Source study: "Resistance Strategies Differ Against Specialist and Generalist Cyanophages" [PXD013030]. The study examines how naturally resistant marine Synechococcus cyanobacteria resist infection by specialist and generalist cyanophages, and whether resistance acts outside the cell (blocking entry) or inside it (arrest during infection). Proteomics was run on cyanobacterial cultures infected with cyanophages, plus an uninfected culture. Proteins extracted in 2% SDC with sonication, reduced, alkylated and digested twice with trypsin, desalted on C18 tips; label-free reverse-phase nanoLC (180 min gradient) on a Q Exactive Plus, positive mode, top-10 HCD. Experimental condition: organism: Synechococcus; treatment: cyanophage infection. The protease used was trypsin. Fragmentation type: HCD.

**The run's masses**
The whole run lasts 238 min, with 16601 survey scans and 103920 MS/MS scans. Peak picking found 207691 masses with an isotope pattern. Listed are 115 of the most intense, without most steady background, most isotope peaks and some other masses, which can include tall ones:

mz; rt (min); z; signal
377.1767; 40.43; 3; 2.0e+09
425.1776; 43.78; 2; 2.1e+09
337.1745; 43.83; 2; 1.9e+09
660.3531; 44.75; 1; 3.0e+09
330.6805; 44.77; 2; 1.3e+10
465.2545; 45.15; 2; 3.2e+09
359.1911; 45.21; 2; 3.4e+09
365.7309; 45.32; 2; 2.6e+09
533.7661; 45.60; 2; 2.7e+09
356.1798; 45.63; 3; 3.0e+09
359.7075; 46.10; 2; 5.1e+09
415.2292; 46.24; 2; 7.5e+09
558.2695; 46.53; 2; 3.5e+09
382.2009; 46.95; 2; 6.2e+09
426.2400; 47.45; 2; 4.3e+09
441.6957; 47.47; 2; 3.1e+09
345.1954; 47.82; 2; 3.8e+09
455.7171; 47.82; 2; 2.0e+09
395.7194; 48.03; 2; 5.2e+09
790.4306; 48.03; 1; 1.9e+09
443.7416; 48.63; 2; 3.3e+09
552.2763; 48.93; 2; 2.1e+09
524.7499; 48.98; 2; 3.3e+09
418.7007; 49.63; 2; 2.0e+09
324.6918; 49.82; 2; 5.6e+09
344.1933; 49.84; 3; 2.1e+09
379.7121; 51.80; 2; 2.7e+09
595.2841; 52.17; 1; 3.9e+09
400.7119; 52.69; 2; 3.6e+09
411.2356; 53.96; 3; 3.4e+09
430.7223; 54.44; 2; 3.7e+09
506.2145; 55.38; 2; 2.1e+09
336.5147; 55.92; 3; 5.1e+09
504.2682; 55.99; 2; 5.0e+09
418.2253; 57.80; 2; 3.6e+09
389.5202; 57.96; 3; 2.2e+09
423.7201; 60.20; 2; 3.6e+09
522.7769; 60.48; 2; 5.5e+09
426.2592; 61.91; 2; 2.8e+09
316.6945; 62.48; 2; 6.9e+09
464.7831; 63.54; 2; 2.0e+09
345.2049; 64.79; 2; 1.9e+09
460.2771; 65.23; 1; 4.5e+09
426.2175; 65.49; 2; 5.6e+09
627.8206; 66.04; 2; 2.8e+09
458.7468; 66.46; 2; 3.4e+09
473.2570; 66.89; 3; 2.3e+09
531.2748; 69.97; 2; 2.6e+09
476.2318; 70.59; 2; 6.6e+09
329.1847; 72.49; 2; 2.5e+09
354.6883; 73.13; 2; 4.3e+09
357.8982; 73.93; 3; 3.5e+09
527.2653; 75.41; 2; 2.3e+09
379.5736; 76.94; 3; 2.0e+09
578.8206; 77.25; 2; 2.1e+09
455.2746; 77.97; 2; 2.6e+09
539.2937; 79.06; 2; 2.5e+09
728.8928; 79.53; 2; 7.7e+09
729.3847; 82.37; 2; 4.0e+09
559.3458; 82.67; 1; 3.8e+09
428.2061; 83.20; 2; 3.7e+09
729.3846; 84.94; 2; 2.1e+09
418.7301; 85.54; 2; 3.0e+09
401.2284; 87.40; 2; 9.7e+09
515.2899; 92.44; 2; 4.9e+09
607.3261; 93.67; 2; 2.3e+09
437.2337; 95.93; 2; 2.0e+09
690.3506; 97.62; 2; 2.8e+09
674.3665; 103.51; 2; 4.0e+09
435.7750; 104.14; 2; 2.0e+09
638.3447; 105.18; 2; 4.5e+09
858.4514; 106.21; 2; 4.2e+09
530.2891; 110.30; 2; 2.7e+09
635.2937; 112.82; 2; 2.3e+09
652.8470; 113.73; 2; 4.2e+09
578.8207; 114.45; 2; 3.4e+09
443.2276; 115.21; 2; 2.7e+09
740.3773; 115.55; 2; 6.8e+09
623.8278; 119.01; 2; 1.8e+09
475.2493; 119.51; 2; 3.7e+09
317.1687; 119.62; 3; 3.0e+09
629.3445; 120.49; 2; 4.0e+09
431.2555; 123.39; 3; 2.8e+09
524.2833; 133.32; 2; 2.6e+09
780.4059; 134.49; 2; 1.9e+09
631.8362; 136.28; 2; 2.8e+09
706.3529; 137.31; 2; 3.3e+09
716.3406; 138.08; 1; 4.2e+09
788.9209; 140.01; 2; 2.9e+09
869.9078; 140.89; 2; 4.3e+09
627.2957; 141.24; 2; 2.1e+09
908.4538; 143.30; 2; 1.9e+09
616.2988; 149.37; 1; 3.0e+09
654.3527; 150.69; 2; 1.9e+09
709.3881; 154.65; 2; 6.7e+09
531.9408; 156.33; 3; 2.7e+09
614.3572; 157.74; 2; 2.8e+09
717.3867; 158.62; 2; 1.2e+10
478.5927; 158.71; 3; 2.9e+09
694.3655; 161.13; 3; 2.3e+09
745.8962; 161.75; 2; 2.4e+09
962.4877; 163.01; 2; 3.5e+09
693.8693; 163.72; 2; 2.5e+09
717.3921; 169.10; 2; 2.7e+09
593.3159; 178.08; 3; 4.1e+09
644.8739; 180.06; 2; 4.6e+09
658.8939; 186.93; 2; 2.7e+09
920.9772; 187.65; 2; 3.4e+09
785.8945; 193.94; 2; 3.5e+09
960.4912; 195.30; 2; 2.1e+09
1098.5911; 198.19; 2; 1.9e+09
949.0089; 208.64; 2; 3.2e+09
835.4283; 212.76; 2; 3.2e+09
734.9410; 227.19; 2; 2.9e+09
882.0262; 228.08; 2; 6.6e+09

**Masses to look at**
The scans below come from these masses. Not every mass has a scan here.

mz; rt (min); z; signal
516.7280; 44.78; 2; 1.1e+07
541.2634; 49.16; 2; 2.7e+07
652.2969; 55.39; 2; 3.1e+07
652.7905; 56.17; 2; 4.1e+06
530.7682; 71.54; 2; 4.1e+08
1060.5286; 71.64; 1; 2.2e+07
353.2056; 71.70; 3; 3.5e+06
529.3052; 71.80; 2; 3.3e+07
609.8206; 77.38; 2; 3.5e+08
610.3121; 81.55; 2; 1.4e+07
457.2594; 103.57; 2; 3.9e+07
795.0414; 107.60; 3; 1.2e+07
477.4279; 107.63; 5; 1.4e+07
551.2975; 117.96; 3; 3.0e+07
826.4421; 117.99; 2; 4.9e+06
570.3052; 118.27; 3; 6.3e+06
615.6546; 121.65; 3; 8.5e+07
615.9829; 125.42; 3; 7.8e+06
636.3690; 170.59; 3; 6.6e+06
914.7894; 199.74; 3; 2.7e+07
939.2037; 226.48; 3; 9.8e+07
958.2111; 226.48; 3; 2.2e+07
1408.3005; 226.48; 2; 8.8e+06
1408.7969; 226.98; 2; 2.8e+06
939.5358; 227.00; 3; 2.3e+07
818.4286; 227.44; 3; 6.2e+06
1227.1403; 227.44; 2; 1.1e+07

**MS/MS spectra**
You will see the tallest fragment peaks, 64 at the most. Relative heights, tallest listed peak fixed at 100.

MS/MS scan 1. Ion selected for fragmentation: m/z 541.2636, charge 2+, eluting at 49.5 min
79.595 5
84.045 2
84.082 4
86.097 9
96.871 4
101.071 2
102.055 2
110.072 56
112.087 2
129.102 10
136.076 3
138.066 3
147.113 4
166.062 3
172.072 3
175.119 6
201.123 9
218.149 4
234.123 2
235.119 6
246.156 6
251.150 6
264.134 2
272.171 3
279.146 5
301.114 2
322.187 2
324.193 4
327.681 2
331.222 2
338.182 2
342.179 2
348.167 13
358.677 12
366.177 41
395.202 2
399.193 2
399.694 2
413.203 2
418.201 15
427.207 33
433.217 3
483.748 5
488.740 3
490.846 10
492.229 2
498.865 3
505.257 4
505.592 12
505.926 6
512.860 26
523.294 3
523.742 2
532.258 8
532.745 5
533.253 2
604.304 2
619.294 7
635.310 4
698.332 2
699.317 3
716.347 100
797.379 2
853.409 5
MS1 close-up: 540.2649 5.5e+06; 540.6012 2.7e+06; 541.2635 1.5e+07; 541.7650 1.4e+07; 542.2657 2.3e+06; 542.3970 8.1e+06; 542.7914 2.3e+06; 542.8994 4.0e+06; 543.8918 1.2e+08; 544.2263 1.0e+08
ID: DIHPSHYGR - almost certain
Marked peaks:
86.097,immonium L/I
110.072,immonium H
112.087,immonium R-17
136.076,immonium Y
175.119,y1
201.123,a2
235.119,HP internal
251.150,IH internal
338.182,a3
348.167,b3-18
358.677,y6(2+)
366.177,b3
395.202,y3
418.201,y7-18(2+)
427.207,y7(2+)
483.748,y8(2+)
532.258,y4
532.745,prec-17(2+)
619.294,y5
698.332,y6-18
699.317,y6-17
716.347,y6
853.409,y7

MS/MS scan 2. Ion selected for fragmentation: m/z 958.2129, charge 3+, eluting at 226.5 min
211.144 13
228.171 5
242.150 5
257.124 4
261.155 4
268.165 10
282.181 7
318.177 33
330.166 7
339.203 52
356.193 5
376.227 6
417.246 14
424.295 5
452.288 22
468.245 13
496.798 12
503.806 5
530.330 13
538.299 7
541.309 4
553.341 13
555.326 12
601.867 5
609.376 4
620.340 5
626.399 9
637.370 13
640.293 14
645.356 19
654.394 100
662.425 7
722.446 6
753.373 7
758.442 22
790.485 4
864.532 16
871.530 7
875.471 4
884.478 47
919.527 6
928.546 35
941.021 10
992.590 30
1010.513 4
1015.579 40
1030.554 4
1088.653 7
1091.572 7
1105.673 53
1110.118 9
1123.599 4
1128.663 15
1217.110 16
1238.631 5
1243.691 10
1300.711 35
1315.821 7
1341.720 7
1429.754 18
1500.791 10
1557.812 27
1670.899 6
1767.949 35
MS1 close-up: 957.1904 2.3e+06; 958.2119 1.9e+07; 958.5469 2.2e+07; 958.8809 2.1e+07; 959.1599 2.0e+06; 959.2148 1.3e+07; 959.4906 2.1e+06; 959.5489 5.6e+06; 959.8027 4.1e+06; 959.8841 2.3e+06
ID: (cam)-LKANAVPIQLPIGAEGDLSGIIDLVGNK - about even; alternatively LK(cam)ANAVPIQLPIGAEGDLSGIIDLVGNK - less likely
Same sequence; the site is what is uncertain.
Marked peaks, taking the likeliest candidate:
211.144,PI internal
242.150,IQ internal
257.124,ANA internal
261.155,y2
268.165,AVP internal
282.181,b2-17
318.177,y3
339.203,PIQ internal
356.193,ANAV internal
376.227,b7(2+)
417.246,y4
452.288,PIQL internal
468.245,PIGAE internal
496.798,b9(2+)
530.330,y5
538.299,b5-17
553.341,b10(2+)
555.326,b5
601.867,b11(2+)
626.399,a6
637.370,b6-17
645.356,y6
654.394,b6
662.425,PIQLPI internal
758.442,y7
864.532,b8
871.530,y8
875.471,y18-18(2+)
884.478,y18(2+)
928.546,y9
941.021,y19(2+)
992.590,b9
1015.579,y10
1088.653,b10-17
1105.673,b10
1110.118,y22(2+)
1128.663,y11
1243.691,y12
1300.711,y13
1315.821,b12
1429.754,y14
1500.791,y15
1557.812,y16
1670.899,y17
1767.949,y18

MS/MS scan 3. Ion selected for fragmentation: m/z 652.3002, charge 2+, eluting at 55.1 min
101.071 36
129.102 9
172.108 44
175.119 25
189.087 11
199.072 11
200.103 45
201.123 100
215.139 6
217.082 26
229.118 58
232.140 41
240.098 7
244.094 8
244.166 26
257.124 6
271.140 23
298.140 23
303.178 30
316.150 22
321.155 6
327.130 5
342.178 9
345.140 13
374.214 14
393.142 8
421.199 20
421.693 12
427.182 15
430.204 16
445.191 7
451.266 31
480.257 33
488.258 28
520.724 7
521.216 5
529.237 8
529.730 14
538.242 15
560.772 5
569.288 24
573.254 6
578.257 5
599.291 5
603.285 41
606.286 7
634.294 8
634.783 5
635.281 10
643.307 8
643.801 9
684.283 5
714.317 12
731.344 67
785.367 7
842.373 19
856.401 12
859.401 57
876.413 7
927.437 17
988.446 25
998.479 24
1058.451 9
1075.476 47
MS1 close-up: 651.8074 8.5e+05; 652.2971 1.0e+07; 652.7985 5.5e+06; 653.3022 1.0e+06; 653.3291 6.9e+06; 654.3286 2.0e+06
ID: DLSEQQDNAAGR - almost certain
Marked peaks:
101.071,immonium Q
175.119,y1
189.087,SE-28 internal
199.072,SE-18 internal
200.103,AAG internal
201.123,a2
217.082,SE internal
229.118,b2
232.140,y2
244.094,QD internal
257.124,QQ internal
298.140,b3-18
303.178,y3
316.150,b3
327.130,SEQ-18 internal
345.140,SEQ internal
374.214,y4
421.199,y8-18(2+)
421.693,y8-17(2+)
427.182,b4-18
430.204,y8(2+)
445.191,b4
488.258,y5
529.237,y10-18(2+)
529.730,y10-17(2+)
538.242,y10(2+)
573.254,b5
603.285,y6
684.283,b6-17
714.317,y7-17
731.344,y7
842.373,y8-17
859.401,y8
988.446,y9
1058.451,y10-17
1075.476,y10

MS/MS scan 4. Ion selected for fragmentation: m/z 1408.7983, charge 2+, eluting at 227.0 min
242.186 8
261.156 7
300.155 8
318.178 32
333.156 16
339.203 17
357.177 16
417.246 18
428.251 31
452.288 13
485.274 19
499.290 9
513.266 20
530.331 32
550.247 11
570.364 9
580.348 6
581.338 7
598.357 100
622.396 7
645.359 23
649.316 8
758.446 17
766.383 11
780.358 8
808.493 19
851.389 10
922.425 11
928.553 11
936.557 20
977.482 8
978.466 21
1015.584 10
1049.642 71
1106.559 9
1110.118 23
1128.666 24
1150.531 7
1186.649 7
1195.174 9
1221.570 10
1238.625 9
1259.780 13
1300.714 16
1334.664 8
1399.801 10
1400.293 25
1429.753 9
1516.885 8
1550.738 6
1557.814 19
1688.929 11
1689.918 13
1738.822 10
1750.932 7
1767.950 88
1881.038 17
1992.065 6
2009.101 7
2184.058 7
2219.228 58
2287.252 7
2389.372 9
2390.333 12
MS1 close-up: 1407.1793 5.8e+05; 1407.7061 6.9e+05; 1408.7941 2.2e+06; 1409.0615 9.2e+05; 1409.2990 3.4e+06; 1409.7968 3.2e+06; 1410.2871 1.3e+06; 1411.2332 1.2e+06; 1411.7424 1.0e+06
ID: LKAN(deam)AVPIQLPIGAEGDLSGIIDLVGNK - almost certain
Marked peaks:
242.186,b2
261.156,y2
318.178,y3
339.203,PIQ internal
357.177,AN(deam)AV internal
417.246,y4
428.251,b4
452.288,PIQL internal
499.290,b5
530.331,y5
570.364,a6
580.348,b6-18
581.338,b6-17
598.357,b6
645.359,y6
758.446,y7
808.493,b8
928.553,y9
936.557,b9
1015.584,y10
1049.642,b10
1110.118,y22(2+)
1128.666,y11
1186.649,y24-17(2+)
1195.174,y24(2+)
1259.780,b12
1300.714,y13
1399.801,prec-18(2+)
1400.293,prec-17(2+)
1429.753,y14
1516.885,b15
1557.814,y16
1688.929,b17
1689.918,b17+i
1750.932,y18-17
1767.950,y18
1881.038,y19
1992.065,y20-17
2009.101,y20
2219.228,y22
2287.252,b23

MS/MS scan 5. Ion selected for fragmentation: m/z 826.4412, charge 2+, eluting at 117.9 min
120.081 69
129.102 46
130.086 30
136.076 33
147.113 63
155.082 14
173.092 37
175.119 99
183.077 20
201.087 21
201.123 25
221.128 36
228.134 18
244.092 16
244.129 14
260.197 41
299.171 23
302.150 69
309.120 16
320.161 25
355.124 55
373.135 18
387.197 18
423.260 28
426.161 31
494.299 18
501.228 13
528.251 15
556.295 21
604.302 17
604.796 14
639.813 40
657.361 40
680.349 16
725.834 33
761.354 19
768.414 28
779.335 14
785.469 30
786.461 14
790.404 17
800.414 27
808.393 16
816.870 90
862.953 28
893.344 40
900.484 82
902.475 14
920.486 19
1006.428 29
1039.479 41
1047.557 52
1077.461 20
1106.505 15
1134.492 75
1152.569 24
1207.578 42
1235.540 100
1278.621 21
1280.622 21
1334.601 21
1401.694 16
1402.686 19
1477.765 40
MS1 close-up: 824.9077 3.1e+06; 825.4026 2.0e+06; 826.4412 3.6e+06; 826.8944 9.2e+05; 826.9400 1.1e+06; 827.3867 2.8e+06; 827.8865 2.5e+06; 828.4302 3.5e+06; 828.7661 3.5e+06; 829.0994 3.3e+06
ID: GVAAIETIEAPGRPDR - highly likely
Marked peaks:
129.102,a2
175.119,y1
228.134,b3
299.171,b4
387.197,y3
556.295,y10(2+)
680.349,y6-17
768.414,y7
1477.765,b15
Further peaks fit a co-eluting peptide: ATFVTGAINSEDDADK/2 at m/z 827.38, with y1 147.113, b2 173.092, b3 320.161, y8 893.344, y9 1006.428, y11 1134.492, y12 1235.540, y13 1334.601

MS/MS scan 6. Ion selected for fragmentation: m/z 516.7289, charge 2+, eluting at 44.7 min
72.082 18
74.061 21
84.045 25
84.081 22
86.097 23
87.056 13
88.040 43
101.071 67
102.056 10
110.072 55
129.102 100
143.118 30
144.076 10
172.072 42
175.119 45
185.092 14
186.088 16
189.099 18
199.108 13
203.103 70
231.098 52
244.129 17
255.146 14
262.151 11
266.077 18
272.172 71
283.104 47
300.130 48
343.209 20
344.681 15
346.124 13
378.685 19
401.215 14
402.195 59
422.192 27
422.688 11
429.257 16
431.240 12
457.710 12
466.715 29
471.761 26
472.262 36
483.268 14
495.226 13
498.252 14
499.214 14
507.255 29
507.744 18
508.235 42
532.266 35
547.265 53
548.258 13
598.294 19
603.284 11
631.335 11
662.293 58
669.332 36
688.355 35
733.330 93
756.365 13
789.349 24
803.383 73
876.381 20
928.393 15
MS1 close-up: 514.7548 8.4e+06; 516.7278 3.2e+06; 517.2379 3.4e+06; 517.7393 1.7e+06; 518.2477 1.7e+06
ID: NGQADGM(ox)APR - almost certain
Marked peaks:
84.045,immonium Q-17
87.056,a1
88.040,immonium D
101.071,immonium Q
144.076,a2
172.072,b2
175.119,y1
255.146,y2-17
272.172,y2
283.104,b3-17
300.130,b3
343.209,y3
422.192,y8-18(2+)
422.688,y8-17(2+)
483.268,y5-64
547.265,y5
598.294,y6-64
662.293,y6
669.332,y7-64
733.330,y7

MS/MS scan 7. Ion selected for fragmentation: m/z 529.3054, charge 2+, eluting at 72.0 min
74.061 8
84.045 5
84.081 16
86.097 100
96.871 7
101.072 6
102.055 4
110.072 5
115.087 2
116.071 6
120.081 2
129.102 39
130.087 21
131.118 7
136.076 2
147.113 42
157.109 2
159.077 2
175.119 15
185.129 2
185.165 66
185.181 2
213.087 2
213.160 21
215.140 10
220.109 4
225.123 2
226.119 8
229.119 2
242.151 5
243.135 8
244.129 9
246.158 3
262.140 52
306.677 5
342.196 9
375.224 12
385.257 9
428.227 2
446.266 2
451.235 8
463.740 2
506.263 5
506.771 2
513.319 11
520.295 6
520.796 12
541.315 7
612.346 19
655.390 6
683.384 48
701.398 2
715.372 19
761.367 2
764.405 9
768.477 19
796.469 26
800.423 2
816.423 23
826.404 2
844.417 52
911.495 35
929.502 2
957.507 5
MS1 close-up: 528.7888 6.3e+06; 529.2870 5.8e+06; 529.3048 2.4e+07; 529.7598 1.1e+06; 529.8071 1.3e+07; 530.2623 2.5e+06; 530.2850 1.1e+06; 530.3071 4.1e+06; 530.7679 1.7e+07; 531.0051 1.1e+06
ID: REAALAAIDK - almost certain
Marked peaks:
84.045,immonium E-18
84.081,immonium K-17
86.097,immonium L/I
102.055,immonium E
129.102,y1-18
130.087,y1-17
147.113,y1
185.129,AL internal
229.119,ID internal
244.129,y2-18
262.140,y2
306.677,b6(2+)
342.196,b7(2+)
375.224,y3
428.227,b4
446.266,y4
513.319,a5
520.295,prec-18(2+)
520.796,prec-17(2+)
541.315,b5
612.346,b6
655.390,a7
683.384,b7
768.477,a8
796.469,b8
911.495,b9

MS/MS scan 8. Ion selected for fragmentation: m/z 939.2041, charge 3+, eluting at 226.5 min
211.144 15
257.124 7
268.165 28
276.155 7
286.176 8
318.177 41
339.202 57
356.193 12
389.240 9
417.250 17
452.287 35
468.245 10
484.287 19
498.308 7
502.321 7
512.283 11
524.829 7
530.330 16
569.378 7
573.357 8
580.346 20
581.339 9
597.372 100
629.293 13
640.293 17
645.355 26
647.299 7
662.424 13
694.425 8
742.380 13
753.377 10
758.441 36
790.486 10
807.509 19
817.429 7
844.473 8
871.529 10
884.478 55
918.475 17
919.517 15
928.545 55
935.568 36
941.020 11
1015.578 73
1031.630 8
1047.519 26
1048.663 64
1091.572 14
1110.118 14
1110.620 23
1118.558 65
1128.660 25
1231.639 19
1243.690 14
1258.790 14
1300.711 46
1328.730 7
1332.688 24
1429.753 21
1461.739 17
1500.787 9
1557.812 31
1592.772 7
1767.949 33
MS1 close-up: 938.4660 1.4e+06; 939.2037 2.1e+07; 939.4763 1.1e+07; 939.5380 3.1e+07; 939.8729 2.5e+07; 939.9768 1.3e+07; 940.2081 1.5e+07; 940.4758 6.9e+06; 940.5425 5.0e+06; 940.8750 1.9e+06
Relative to scan 4, this peptide measures about 0.99 Da lighter. Shared peaks include that scan's y9, y10, y11, y13, y14, y16, y18 and y22(2+). Shifted by that mass: scan 4's b5 to 498.308, b6 to 597.372, b8 to 807.509, b9 to 935.568, b12 to 1258.790.
ID: LKANAVPIQLPIGAEGDLSGIIDLVGNK - almost certain
Marked peaks:
211.144,PI internal
257.124,ANA internal
268.165,AVP internal
318.177,y3
339.202,b7-17(2+)
356.193,ANAV internal
417.250,y4
452.287,PIQL internal
468.245,PIGAE internal
498.308,b5
524.829,b10(2+)
530.330,y5
569.378,a6
573.357,b11(2+)
580.346,b6-17
597.372,b6
645.355,y6
662.424,PIQLPI internal
694.425,b7
742.380,y15-17(2+)
758.441,y7
790.486,b8-17
807.509,b8
844.473,b17(2+)
871.529,y8
884.478,y18(2+)
928.545,y9
935.568,b9
941.020,y19(2+)
1015.578,y10
1031.630,b10-17
1110.118,y22(2+)
1110.620,y22(2+)+i
1128.660,y11
1243.690,y12
1258.790,b12
1300.711,y13
1429.753,y14
1500.787,y15
1557.812,y16
1767.949,y18
Further peaks fit a co-eluting peptide: ATLMETIAETDEALIEK/2 at m/z 939.48, with y2 276.155, b3 286.176, y3 389.240, y4 502.321, y7 817.429, y8 918.475, y9 1047.519, y10 1118.558, y11 1231.639, y12 1332.688, y13 1461.739, y14 1592.772

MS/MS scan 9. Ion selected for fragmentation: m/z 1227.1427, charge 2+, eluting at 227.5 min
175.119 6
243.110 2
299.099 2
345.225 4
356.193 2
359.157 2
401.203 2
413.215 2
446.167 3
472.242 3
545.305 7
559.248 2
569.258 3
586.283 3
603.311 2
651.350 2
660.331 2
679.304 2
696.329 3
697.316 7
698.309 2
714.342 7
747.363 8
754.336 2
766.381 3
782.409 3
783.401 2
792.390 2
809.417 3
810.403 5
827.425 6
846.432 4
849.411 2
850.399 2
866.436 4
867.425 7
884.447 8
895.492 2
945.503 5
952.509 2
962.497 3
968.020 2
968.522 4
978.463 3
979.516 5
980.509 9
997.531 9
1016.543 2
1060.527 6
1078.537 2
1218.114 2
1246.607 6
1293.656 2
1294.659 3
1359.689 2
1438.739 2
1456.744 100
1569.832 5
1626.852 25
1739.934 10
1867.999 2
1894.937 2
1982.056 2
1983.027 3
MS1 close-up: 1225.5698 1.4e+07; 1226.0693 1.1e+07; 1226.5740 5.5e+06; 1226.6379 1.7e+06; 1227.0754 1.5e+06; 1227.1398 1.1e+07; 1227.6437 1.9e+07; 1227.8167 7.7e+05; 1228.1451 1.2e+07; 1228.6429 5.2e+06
ID: LTDAANQLGIPLWDVVSDAEAVR - almost certain
Marked peaks:
175.119,y1
243.110,NQ internal
345.225,y3
356.193,NQL internal
359.157,TDAA internal
401.203,b4
413.215,NQLG internal
472.242,b5
545.305,y5
569.258,b6-17
586.283,b6
660.331,y6
696.329,b7-18
697.316,b7-17
714.342,b7
747.363,y7
809.417,b8-18
810.403,b8-17
827.425,b8
846.432,y8
866.436,b9-18
867.425,b9-17
884.447,b9
945.503,y9
979.516,b10-18
980.509,b10-17
997.531,b10
1060.527,y10
1246.607,y11
1359.689,y12
1438.739,y13-18
1456.744,y13
1569.832,y14
1626.852,y15
1739.934,y16
1867.999,y17

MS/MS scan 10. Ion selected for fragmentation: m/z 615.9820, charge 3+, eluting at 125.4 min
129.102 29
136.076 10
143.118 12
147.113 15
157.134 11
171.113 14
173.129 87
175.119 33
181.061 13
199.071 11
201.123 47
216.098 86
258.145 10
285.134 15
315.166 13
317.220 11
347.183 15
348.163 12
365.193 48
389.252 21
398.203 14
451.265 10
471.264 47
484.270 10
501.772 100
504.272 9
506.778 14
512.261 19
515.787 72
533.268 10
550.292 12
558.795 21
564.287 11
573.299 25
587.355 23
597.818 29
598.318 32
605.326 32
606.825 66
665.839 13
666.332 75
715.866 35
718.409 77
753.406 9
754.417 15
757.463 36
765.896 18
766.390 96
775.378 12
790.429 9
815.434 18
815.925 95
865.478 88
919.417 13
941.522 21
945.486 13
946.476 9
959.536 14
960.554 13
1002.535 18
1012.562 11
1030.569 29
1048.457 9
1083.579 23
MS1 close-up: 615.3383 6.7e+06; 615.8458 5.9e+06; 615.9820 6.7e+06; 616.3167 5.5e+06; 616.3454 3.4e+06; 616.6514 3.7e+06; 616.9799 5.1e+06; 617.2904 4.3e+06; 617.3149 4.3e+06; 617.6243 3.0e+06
ID: SQVTVGEN(deam)EGIESALRR - almost certain
Marked peaks:
175.119,y1
199.071,b2-17
216.098,b2
258.145,TVG internal
315.166,b3
398.203,b4-18
451.265,y8(2+)
506.778,y9-18(2+)
515.787,y9(2+)
573.299,y10(2+)
666.332,y12(2+)
715.866,y13(2+)
766.390,y14(2+)
815.925,y15(2+)
1012.562,y9-18
1030.569,y9

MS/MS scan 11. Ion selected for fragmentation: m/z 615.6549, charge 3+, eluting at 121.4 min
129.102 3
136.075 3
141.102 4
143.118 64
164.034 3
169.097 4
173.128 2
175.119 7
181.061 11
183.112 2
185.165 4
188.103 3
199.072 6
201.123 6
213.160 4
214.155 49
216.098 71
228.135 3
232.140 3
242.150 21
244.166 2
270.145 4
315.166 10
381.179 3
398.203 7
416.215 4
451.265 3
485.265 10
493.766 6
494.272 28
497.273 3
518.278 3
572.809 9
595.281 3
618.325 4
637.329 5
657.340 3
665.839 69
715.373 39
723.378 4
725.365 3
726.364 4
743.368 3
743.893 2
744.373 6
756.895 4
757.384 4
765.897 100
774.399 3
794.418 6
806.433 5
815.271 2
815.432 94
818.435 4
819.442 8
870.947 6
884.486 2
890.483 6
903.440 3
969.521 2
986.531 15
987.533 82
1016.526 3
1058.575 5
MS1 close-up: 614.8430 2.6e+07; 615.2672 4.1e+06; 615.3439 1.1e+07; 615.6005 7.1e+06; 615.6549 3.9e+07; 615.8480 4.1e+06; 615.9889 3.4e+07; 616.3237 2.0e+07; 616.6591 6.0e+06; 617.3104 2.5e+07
Against scan 10, this peptide measures about 0.98 Da lighter. Recurring here: scan 10's b2, b3, y1 and y8(2+). Moved by the same mass, divided by the ion's charge: scan 10's y10(2+) to 572.809, y12(2+) to 665.839, y13(2+) to 715.373, y14(2+) to 765.897, y15(2+) to 815.432.
ID: SQVTVGENEGIESALRR - almost certain
Marked peaks:
173.128,VT-28 internal
175.119,y1
183.112,VT-18 internal
188.103,a2
199.072,b2-17
201.123,VT internal
216.098,b2
228.135,QV internal
315.166,b3
398.203,b4-18
416.215,b4
451.265,y8(2+)
497.273,b5-18
572.809,y10(2+)
637.329,y11(2+)
665.839,y12(2+)
715.373,y13(2+)
756.895,y14-18(2+)
757.384,y14-17(2+)
765.897,y14(2+)
806.433,y15-18(2+)
815.432,y15(2+)
870.947,y16-17(2+)

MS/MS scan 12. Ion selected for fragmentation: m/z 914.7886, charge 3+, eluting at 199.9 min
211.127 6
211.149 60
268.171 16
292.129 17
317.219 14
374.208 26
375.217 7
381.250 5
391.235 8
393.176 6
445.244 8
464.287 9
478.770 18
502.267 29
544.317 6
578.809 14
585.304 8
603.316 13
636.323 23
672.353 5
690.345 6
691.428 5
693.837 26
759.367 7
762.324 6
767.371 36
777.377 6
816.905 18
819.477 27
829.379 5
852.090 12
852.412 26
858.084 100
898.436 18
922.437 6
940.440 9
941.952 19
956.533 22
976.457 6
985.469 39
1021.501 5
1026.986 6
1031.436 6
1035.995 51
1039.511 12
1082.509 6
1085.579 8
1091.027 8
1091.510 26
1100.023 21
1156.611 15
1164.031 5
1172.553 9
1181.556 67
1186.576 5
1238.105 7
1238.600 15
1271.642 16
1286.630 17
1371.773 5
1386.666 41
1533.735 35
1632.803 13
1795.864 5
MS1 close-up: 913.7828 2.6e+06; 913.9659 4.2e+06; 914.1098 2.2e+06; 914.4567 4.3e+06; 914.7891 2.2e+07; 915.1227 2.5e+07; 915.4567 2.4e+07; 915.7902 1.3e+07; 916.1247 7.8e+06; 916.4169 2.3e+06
ID: AVPIYQTSSYVFN(deam)DAEHGANLFGLK - almost certain
Marked peaks:
292.129,YQ internal
317.219,y3
374.208,PIY internal
381.250,b4
393.176,YQT internal
464.287,y4
478.770,y9(2+)
502.267,PIYQ internal
544.317,b5
578.809,y11(2+)
603.316,PIYQT internal
636.323,y12(2+)
690.345,PIYQTS internal
693.837,y13(2+)
767.371,y14(2+)
816.905,y15(2+)
819.477,y8
858.084,y23(3+)
898.436,y16(2+)
941.952,y17(2+)
956.533,y9
976.457,y18-18(2+)
985.469,y18(2+)
1026.986,y19-18(2+)
1035.995,y19(2+)
1085.579,y10
1091.027,y20-18(2+)
1091.510,y20-17(2+)
1100.023,y20(2+)
1156.611,y11
1172.553,y21-18(2+)
1181.556,y21(2+)
1238.105,y22(2+)
1238.600,y22(2+)+i
1271.642,y12
1286.630,y23(2+)
1386.666,y13
1533.735,y14
1632.803,y15
1795.864,y16

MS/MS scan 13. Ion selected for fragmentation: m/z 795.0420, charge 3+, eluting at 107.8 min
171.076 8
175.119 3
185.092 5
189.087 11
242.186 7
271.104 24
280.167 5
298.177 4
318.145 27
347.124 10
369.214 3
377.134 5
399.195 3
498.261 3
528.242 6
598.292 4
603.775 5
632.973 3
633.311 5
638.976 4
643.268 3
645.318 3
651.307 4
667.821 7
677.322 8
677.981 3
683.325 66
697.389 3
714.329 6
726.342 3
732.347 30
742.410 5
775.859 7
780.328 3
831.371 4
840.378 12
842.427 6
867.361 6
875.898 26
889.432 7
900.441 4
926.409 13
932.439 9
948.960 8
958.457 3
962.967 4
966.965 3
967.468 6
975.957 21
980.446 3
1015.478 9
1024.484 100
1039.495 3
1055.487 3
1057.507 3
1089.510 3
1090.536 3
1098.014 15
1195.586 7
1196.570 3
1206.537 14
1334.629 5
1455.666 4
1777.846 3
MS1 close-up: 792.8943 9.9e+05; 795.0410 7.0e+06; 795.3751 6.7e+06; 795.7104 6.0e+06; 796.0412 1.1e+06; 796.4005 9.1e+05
ID: STFPSLAETDKPELSHDEKHD - almost certain
Marked peaks:
171.076,b2-18
185.092,PS internal
189.087,b2
271.104,y2
280.167,PSL-18 internal
298.177,PSL internal
318.145,b3-18
369.214,PSLA internal
399.195,y3
528.242,y4
603.775,y10(2+)
643.268,y5
667.821,y11(2+)
683.325,y18(3+)
732.347,y19(3+)
775.859,y13(2+)
780.328,y6
831.371,y14-18(2+)
840.378,y14(2+)
867.361,y7
875.898,y15(2+)
932.439,y16(2+)
975.957,y17(2+)
980.446,y8
1015.478,y18-18(2+)
1024.484,y18(2+)
1089.510,y19-17(2+)
1098.014,y19(2+)
1206.537,y10
1334.629,y11

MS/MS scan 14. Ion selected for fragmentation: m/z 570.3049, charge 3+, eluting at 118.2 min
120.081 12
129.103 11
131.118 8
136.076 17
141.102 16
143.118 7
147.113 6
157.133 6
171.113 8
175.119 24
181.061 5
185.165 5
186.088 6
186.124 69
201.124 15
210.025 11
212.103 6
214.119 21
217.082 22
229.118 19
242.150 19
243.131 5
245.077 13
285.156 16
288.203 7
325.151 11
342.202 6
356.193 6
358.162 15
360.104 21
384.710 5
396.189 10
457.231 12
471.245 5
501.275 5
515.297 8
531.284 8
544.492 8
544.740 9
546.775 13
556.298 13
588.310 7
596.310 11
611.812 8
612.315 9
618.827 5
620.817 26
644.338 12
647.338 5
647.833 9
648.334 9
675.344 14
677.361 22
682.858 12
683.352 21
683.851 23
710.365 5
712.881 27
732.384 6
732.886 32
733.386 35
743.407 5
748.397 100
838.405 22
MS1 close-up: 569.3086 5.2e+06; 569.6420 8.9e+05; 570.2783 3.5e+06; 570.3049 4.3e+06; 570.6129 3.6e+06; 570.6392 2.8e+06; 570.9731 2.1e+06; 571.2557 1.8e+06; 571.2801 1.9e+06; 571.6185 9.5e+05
ID: (cam)-GVAAIETIEAPGRPDR - less likely
Marked peaks:
175.119,y1
186.124,a2
214.119,b2
242.150,VAA internal
285.156,b3
356.193,b4
384.710,y7(2+)
556.298,y10(2+)
611.812,y11-18(2+)
612.315,y11-18(2+)+i
620.817,y11(2+)
677.361,y12(2+)
712.881,y13(2+)
748.397,y14(2+)

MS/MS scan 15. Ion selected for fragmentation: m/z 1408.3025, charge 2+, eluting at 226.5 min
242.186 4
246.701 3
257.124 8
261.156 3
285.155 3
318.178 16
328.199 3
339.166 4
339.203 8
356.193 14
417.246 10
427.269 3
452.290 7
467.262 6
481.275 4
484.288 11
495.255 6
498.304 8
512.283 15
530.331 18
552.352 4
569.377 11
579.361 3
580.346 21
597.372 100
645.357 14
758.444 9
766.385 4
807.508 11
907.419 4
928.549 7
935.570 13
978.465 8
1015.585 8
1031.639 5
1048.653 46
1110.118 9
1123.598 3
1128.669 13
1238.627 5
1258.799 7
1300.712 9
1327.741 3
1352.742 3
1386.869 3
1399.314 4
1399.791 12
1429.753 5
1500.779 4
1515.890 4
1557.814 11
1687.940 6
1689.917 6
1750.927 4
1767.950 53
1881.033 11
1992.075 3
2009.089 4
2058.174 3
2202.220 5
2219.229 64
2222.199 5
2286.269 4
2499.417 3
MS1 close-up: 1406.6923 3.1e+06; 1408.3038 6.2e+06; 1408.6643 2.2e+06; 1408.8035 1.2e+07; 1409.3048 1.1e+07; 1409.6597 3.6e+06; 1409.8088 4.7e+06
Same neutral mass as scan 8, in a different charge state and at about the same time. Shared peaks include that scan's y10, y11, y13, y14, y15, y16, y18 and y22(2+).
ID: LKANAVPIQLPIGAEGDLSGIIDLVGNK - almost certain
Marked peaks:
242.186,b2
257.124,ANA internal
261.156,y2
285.155,NAV internal
318.178,y3
339.203,PIQ internal
356.193,ANAV internal
417.246,y4
427.269,b4
452.290,PIQL internal
481.275,b5-17
498.304,b5
530.331,y5
569.377,a6
579.361,b6-18
580.346,b6-17
597.372,b6
645.357,y6
758.444,y7
807.508,b8
928.549,y9
935.570,b9
1015.585,y10
1048.653,b10
1110.118,y22(2+)
1128.669,y11
1258.799,b12
1300.712,y13
1399.791,prec-17(2+)
1429.753,y14
1500.779,y15
1515.890,b15
1557.814,y16
1687.940,b17
1750.927,y18-17
1767.950,y18
1881.033,y19
1992.075,y20-17
2009.089,y20
2058.174,b21
2202.220,y22-17
2219.229,y22
2286.269,b23

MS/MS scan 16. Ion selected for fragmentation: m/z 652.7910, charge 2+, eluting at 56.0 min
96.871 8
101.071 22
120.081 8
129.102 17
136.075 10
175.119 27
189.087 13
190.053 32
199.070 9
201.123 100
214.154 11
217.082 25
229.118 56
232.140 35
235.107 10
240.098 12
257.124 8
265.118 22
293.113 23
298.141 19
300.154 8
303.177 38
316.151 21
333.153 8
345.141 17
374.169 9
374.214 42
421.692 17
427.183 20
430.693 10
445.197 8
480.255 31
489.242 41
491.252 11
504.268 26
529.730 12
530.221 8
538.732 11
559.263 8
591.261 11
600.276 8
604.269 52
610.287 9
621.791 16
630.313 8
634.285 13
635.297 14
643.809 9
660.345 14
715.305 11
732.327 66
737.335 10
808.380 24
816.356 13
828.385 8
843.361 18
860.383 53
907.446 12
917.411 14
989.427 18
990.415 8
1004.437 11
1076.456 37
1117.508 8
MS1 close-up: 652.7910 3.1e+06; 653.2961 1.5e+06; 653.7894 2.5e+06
Compared with scan 3, the neutral mass is about 0.98 Da heavier. Shared peaks include that scan's b2, b3, b4, y1, y2, y3 and y4. Moved by the same mass, divided by the ion's charge: that scan's y5 to 489.242, y6 to 604.269, y7 to 732.327, y8 to 860.383, y8(2+) to 430.693.
ID: DLSEQQDN(deam)AAGR - almost certain
Marked peaks:
101.071,immonium Q
175.119,y1
189.087,SE-28 internal
199.070,SE-18 internal
201.123,a2
217.082,SE internal
229.118,b2
232.140,y2
257.124,QQ internal
298.141,b3-18
303.177,y3
316.151,b3
345.141,SEQ internal
374.214,y4
421.692,y8-18(2+)
427.183,b4-18
430.693,y8(2+)
445.197,b4
489.242,y5
529.730,y10-18(2+)
530.221,y10-17(2+)
538.732,y10(2+)
604.269,y6
715.305,y7-17
732.327,y7
843.361,y8-17
860.383,y8
989.427,y9
1076.456,y10

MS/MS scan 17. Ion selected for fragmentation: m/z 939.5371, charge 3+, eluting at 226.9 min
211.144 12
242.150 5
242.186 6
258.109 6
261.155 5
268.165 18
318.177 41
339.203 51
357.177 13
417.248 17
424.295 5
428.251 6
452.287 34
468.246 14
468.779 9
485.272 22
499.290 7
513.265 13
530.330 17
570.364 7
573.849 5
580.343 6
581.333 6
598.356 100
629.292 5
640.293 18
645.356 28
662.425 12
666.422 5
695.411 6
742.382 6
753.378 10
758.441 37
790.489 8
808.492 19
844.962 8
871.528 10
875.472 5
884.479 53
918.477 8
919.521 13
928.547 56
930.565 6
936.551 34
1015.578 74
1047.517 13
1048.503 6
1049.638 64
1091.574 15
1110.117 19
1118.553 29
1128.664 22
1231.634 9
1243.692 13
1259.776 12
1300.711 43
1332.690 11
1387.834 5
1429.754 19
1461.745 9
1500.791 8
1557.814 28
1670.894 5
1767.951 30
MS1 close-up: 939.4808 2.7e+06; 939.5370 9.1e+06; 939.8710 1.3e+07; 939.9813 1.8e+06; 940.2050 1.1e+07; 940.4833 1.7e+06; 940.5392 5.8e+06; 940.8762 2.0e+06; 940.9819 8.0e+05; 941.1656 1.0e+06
The same neutral mass as scan 4, at another charge and at about the same time. Recurring here: scan 4's y9, y10, y11, y13, y14, y16, y18 and y22(2+).
ID: LKAN(deam)AVPIQLPIGAEGDLSGIIDLVGNK - almost certain
Marked peaks:
211.144,PI internal
242.150,IQ internal
242.186,b2
258.109,AN(deam)A internal
261.155,y2
268.165,AVP internal
318.177,y3
339.203,b7-18(2+)
357.177,AN(deam)AV internal
417.248,y4
428.251,b4
452.287,PIQL internal
468.246,PIGAE internal
468.779,b9(2+)
499.290,b5
530.330,y5
570.364,a6
573.849,b11(2+)
580.343,b6-18
581.333,b6-17
598.356,b6
645.356,y6
662.425,PIQLPI internal
695.411,b7
742.382,y15-17(2+)
758.441,y7
790.489,b8-18
808.492,b8
844.962,b17(2+)
871.528,y8
875.472,y18-18(2+)
884.479,y18(2+)
919.521,b9-17
928.547,y9
936.551,b9
1015.578,y10
1049.638,b10
1110.117,y22(2+)
1128.664,y11
1243.692,y12
1259.776,b12
1300.711,y13
1387.834,b14
1429.754,y14
1500.791,y15
1557.814,y16
1670.894,y17
1767.951,y18

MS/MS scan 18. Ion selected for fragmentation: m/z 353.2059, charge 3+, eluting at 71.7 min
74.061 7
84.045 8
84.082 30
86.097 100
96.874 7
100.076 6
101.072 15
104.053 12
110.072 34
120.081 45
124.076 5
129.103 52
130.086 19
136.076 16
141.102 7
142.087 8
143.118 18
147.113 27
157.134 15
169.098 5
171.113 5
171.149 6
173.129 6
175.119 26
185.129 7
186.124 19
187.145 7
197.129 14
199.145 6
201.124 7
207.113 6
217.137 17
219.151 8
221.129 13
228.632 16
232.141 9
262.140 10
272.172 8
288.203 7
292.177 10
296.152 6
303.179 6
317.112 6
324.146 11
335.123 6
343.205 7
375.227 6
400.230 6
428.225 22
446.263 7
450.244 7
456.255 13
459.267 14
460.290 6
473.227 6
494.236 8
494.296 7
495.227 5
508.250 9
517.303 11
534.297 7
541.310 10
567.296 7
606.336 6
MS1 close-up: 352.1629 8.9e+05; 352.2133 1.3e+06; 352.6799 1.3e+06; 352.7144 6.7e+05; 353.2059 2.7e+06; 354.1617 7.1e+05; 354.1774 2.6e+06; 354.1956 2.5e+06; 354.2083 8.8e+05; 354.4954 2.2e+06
The same neutral mass as scan 7, in a different charge state and at about the same time. The peaks in common include scan 7's b4, b5, y1, y2, y3 and y4.
ID: REAALAAIDK - almost certain
Marked peaks:
74.061,y1(2+)
84.045,immonium E-18
84.082,immonium K-17
86.097,immonium L/I
129.103,y1-18
130.086,y1-17
147.113,y1
262.140,y2
375.227,y3
400.230,a4
428.225,b4
446.263,y4
456.255,b9(2+)
517.303,y5
541.310,b5

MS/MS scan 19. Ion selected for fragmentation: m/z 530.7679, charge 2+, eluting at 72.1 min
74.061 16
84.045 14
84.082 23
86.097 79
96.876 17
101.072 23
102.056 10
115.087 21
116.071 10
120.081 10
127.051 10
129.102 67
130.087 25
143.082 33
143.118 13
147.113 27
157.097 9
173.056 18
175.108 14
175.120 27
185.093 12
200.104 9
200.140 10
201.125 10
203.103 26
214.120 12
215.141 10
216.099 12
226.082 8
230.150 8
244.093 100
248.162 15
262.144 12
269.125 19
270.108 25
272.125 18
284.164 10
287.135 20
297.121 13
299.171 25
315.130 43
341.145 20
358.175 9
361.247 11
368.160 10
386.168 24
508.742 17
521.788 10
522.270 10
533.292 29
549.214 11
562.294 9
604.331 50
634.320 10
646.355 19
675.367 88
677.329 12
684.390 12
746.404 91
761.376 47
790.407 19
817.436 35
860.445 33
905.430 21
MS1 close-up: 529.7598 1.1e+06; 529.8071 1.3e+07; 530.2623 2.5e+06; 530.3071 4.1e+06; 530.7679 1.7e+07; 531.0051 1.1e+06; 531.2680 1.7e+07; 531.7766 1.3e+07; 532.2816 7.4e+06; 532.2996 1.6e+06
ID: GDAAAAAGDLTK - almost certain
Marked peaks:
74.061,immonium T
84.082,immonium K-17
86.097,immonium L/I
115.087,AA-28 internal
129.102,y1-18
130.087,y1-17
143.082,AA internal
147.113,y1
173.056,b2
200.104,AAG internal
214.120,AAA internal
215.141,LT internal
216.099,a3
226.082,b3-18
230.150,y2-18
244.093,b3
248.162,y2
287.135,a4
297.121,b4-18
315.130,b4
358.175,a5
361.247,y3
368.160,b5-18
386.168,b5
533.292,y5
604.331,y6
675.367,y7
746.404,y8
817.436,y9

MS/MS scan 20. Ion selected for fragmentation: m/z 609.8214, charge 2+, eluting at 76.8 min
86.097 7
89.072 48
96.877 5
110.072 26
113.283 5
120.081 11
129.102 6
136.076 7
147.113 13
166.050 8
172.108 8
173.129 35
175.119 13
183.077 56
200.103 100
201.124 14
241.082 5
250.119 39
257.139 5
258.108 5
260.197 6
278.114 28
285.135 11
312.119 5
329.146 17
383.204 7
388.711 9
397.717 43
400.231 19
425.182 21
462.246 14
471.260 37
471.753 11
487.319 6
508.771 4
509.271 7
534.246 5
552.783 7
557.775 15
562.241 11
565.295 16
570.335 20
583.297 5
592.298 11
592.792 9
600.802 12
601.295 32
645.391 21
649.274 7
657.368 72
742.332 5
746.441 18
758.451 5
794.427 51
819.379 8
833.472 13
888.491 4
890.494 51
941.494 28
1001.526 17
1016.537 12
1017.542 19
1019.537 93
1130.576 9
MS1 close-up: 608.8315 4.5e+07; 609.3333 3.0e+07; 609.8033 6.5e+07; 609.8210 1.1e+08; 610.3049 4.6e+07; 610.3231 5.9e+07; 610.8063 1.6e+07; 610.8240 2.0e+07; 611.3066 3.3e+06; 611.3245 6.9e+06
ID: AQEGSTGTNLLK - almost certain
Marked peaks:
86.097,immonium L/I
129.102,y1-18
147.113,y1
172.108,a2
183.077,b2-17
200.103,b2
260.197,y2
312.119,b3-17
329.146,b3
487.319,y4
565.295,y11-18(2+)
645.391,y6
746.441,y7
833.472,y8
890.494,y9
1001.526,y10-18
1019.537,y10
1130.576,y11-17
Further peaks fit a co-eluting peptide: NYFHSVAPQR/2 at m/z 609.80, with y1 175.119, b2 278.114, y3 400.231, b3 425.182, b4 562.241, y5 570.335, b5 649.274, y6 657.368, y7 794.427, b7 819.379, y8 941.494

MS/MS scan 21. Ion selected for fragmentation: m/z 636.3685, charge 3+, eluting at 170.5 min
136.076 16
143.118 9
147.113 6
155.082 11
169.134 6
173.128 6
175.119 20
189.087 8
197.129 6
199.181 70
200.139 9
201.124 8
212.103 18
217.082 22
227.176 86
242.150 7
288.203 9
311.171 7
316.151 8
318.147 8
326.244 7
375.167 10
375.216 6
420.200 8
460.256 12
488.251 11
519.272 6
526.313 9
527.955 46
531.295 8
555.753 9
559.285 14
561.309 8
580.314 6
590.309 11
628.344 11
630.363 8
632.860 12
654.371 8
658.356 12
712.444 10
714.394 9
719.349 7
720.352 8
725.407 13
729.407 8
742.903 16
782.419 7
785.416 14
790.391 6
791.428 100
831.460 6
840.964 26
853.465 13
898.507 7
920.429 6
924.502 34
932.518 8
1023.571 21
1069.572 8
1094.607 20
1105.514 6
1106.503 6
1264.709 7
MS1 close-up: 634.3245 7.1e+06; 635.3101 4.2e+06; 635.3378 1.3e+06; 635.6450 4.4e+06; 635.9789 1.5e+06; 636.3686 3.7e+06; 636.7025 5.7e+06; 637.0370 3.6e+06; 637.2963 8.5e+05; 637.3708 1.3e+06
ID: IIVPGYGLAVAQAQHTLR - almost certain
Marked peaks:
136.076,immonium Y
155.082,PG internal
169.134,VP-28 internal
175.119,y1
197.129,VP internal
199.181,a2
227.176,b2
242.150,GLA internal
288.203,y2
318.147,PGY internal
326.244,b3
375.167,PGYG internal
488.251,PGYGL internal
526.313,y4
527.955,y15(3+)
559.285,PGYGLA internal
630.363,prec-18(3+)
632.860,y12(2+)
654.371,y5
714.394,y13(2+)
725.407,y6
742.903,y14(2+)
782.419,y15-18(2+)
791.428,y15(2+)
840.964,y16(2+)
853.465,y7
924.502,y8
1023.571,y9
1094.607,y10
1264.709,y12

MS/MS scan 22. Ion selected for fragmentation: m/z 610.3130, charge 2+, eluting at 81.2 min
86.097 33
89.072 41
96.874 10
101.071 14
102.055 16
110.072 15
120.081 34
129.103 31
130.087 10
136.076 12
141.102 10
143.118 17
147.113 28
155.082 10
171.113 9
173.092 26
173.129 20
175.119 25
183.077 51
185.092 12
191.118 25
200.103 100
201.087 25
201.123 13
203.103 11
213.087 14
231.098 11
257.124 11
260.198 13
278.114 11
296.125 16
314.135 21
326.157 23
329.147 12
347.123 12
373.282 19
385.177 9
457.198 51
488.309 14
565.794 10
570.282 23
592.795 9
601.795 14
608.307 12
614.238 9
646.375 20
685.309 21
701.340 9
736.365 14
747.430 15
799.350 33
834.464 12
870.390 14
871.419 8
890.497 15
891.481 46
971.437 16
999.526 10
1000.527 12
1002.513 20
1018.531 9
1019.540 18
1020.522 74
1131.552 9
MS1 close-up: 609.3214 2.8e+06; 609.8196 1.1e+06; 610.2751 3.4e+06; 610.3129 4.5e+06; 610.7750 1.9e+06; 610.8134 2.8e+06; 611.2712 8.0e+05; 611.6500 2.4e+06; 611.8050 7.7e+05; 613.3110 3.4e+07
Against scan 20, the neutral mass is about 0.98 Da heavier. Recurring here: that scan's b2, b3, y1 and y2. Shifted by that mass: that scan's y4 to 488.309, y6 to 646.375, y7 to 747.430, y8 to 834.464, y9 to 891.481.
ID: AQEGSTGTN(deam)LLK - almost certain
Marked peaks:
86.097,immonium L/I
101.071,immonium Q
102.055,immonium E
129.103,y1-18
130.087,y1-17
147.113,y1
183.077,b2-17
200.103,b2
260.198,y2
329.147,b3
373.282,y3
488.309,y4
565.794,y11-18(2+)
601.795,prec-17(2+)
614.238,b7-17
646.375,y6
747.430,y7
834.464,y8
891.481,y9
1002.513,y10-18
1020.522,y10
1131.552,y11-17

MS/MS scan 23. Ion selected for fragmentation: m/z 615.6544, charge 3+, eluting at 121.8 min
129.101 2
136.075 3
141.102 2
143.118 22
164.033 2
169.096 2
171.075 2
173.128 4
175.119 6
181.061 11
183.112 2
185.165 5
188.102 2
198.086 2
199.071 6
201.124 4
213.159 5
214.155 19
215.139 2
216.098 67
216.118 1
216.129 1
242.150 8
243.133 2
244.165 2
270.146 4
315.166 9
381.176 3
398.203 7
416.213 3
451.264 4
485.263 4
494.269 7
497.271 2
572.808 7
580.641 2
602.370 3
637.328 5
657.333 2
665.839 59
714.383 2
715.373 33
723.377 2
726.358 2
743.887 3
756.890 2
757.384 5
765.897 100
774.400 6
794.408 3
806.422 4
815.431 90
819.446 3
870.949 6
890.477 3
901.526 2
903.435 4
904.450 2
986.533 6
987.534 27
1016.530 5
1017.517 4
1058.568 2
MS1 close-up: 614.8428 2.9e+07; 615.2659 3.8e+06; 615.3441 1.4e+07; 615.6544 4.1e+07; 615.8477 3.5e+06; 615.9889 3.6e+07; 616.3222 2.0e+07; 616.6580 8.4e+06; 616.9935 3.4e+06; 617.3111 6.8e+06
Same precursor as scan 11 and at about the same time. Shared peaks include scan 11's y1, y8(2+), y10(2+), y11(2+), y12(2+), y13(2+), y14(2+) and y15(2+).
ID: SQVTVGENEGIESALRR - almost certain
Marked peaks:
173.128,VT-28 internal
175.119,y1
183.112,VT-18 internal
188.102,a2
198.086,b2-18
199.071,b2-17
201.124,VT internal
215.139,IE-28 internal
216.098,b2
243.133,IE internal
315.166,b3
398.203,b4-18
416.213,b4
451.264,y8(2+)
497.271,b5-18
572.808,y10(2+)
602.370,y5
637.328,y11(2+)
665.839,y12(2+)
714.383,y6-17
715.373,y13(2+)
756.890,y14-18(2+)
757.384,y14-17(2+)
765.897,y14(2+)
806.422,y15-18(2+)
815.431,y15(2+)
870.949,y16-17(2+)
901.526,y8

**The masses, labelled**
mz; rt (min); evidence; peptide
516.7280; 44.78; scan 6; NGQADGM(ox)APR
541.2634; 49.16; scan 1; DIHPSHYGR
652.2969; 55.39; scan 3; DLSEQQDNAAGR
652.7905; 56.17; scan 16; DLSEQQDN(deam)AAGR
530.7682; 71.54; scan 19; GDAAAAAGDLTK
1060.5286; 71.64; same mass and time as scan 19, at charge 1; GDAAAAAGDLTK
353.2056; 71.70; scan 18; REAALAAIDK
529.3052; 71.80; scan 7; REAALAAIDK
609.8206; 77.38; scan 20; AQEGSTGTNLLK
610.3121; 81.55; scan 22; AQEGSTGTN(deam)LLK
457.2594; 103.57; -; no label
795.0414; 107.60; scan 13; STFPSLAETDKPELSHDEKHD
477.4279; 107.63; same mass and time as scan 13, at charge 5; STFPSLAETDKPELSHDEKHD
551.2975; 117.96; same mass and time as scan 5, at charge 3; GVAAIETIEAPGRPDR
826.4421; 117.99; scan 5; GVAAIETIEAPGRPDR
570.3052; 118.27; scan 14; (cam)-GVAAIETIEAPGRPDR (only a guess)
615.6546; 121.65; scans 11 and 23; SQVTVGENEGIESALRR
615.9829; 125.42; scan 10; SQVTVGEN(deam)EGIESALRR
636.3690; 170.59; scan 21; IIVPGYGLAVAQAQHTLR
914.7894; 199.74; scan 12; AVPIYQTSSYVFN(deam)DAEHGANLFGLK
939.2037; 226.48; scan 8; LKANAVPIQLPIGAEGDLSGIIDLVGNK
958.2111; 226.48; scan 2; (cam)-LKANAVPIQLPIGAEGDLSGIIDLVGNK (uncertain)
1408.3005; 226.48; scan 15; LKANAVPIQLPIGAEGDLSGIIDLVGNK
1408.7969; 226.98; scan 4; LKAN(deam)AVPIQLPIGAEGDLSGIIDLVGNK
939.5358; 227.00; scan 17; LKAN(deam)AVPIQLPIGAEGDLSGIIDLVGNK
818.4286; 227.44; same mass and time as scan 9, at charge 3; LTDAANQLGIPLWDVVSDAEAVR
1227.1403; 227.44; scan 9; LTDAANQLGIPLWDVVSDAEAVR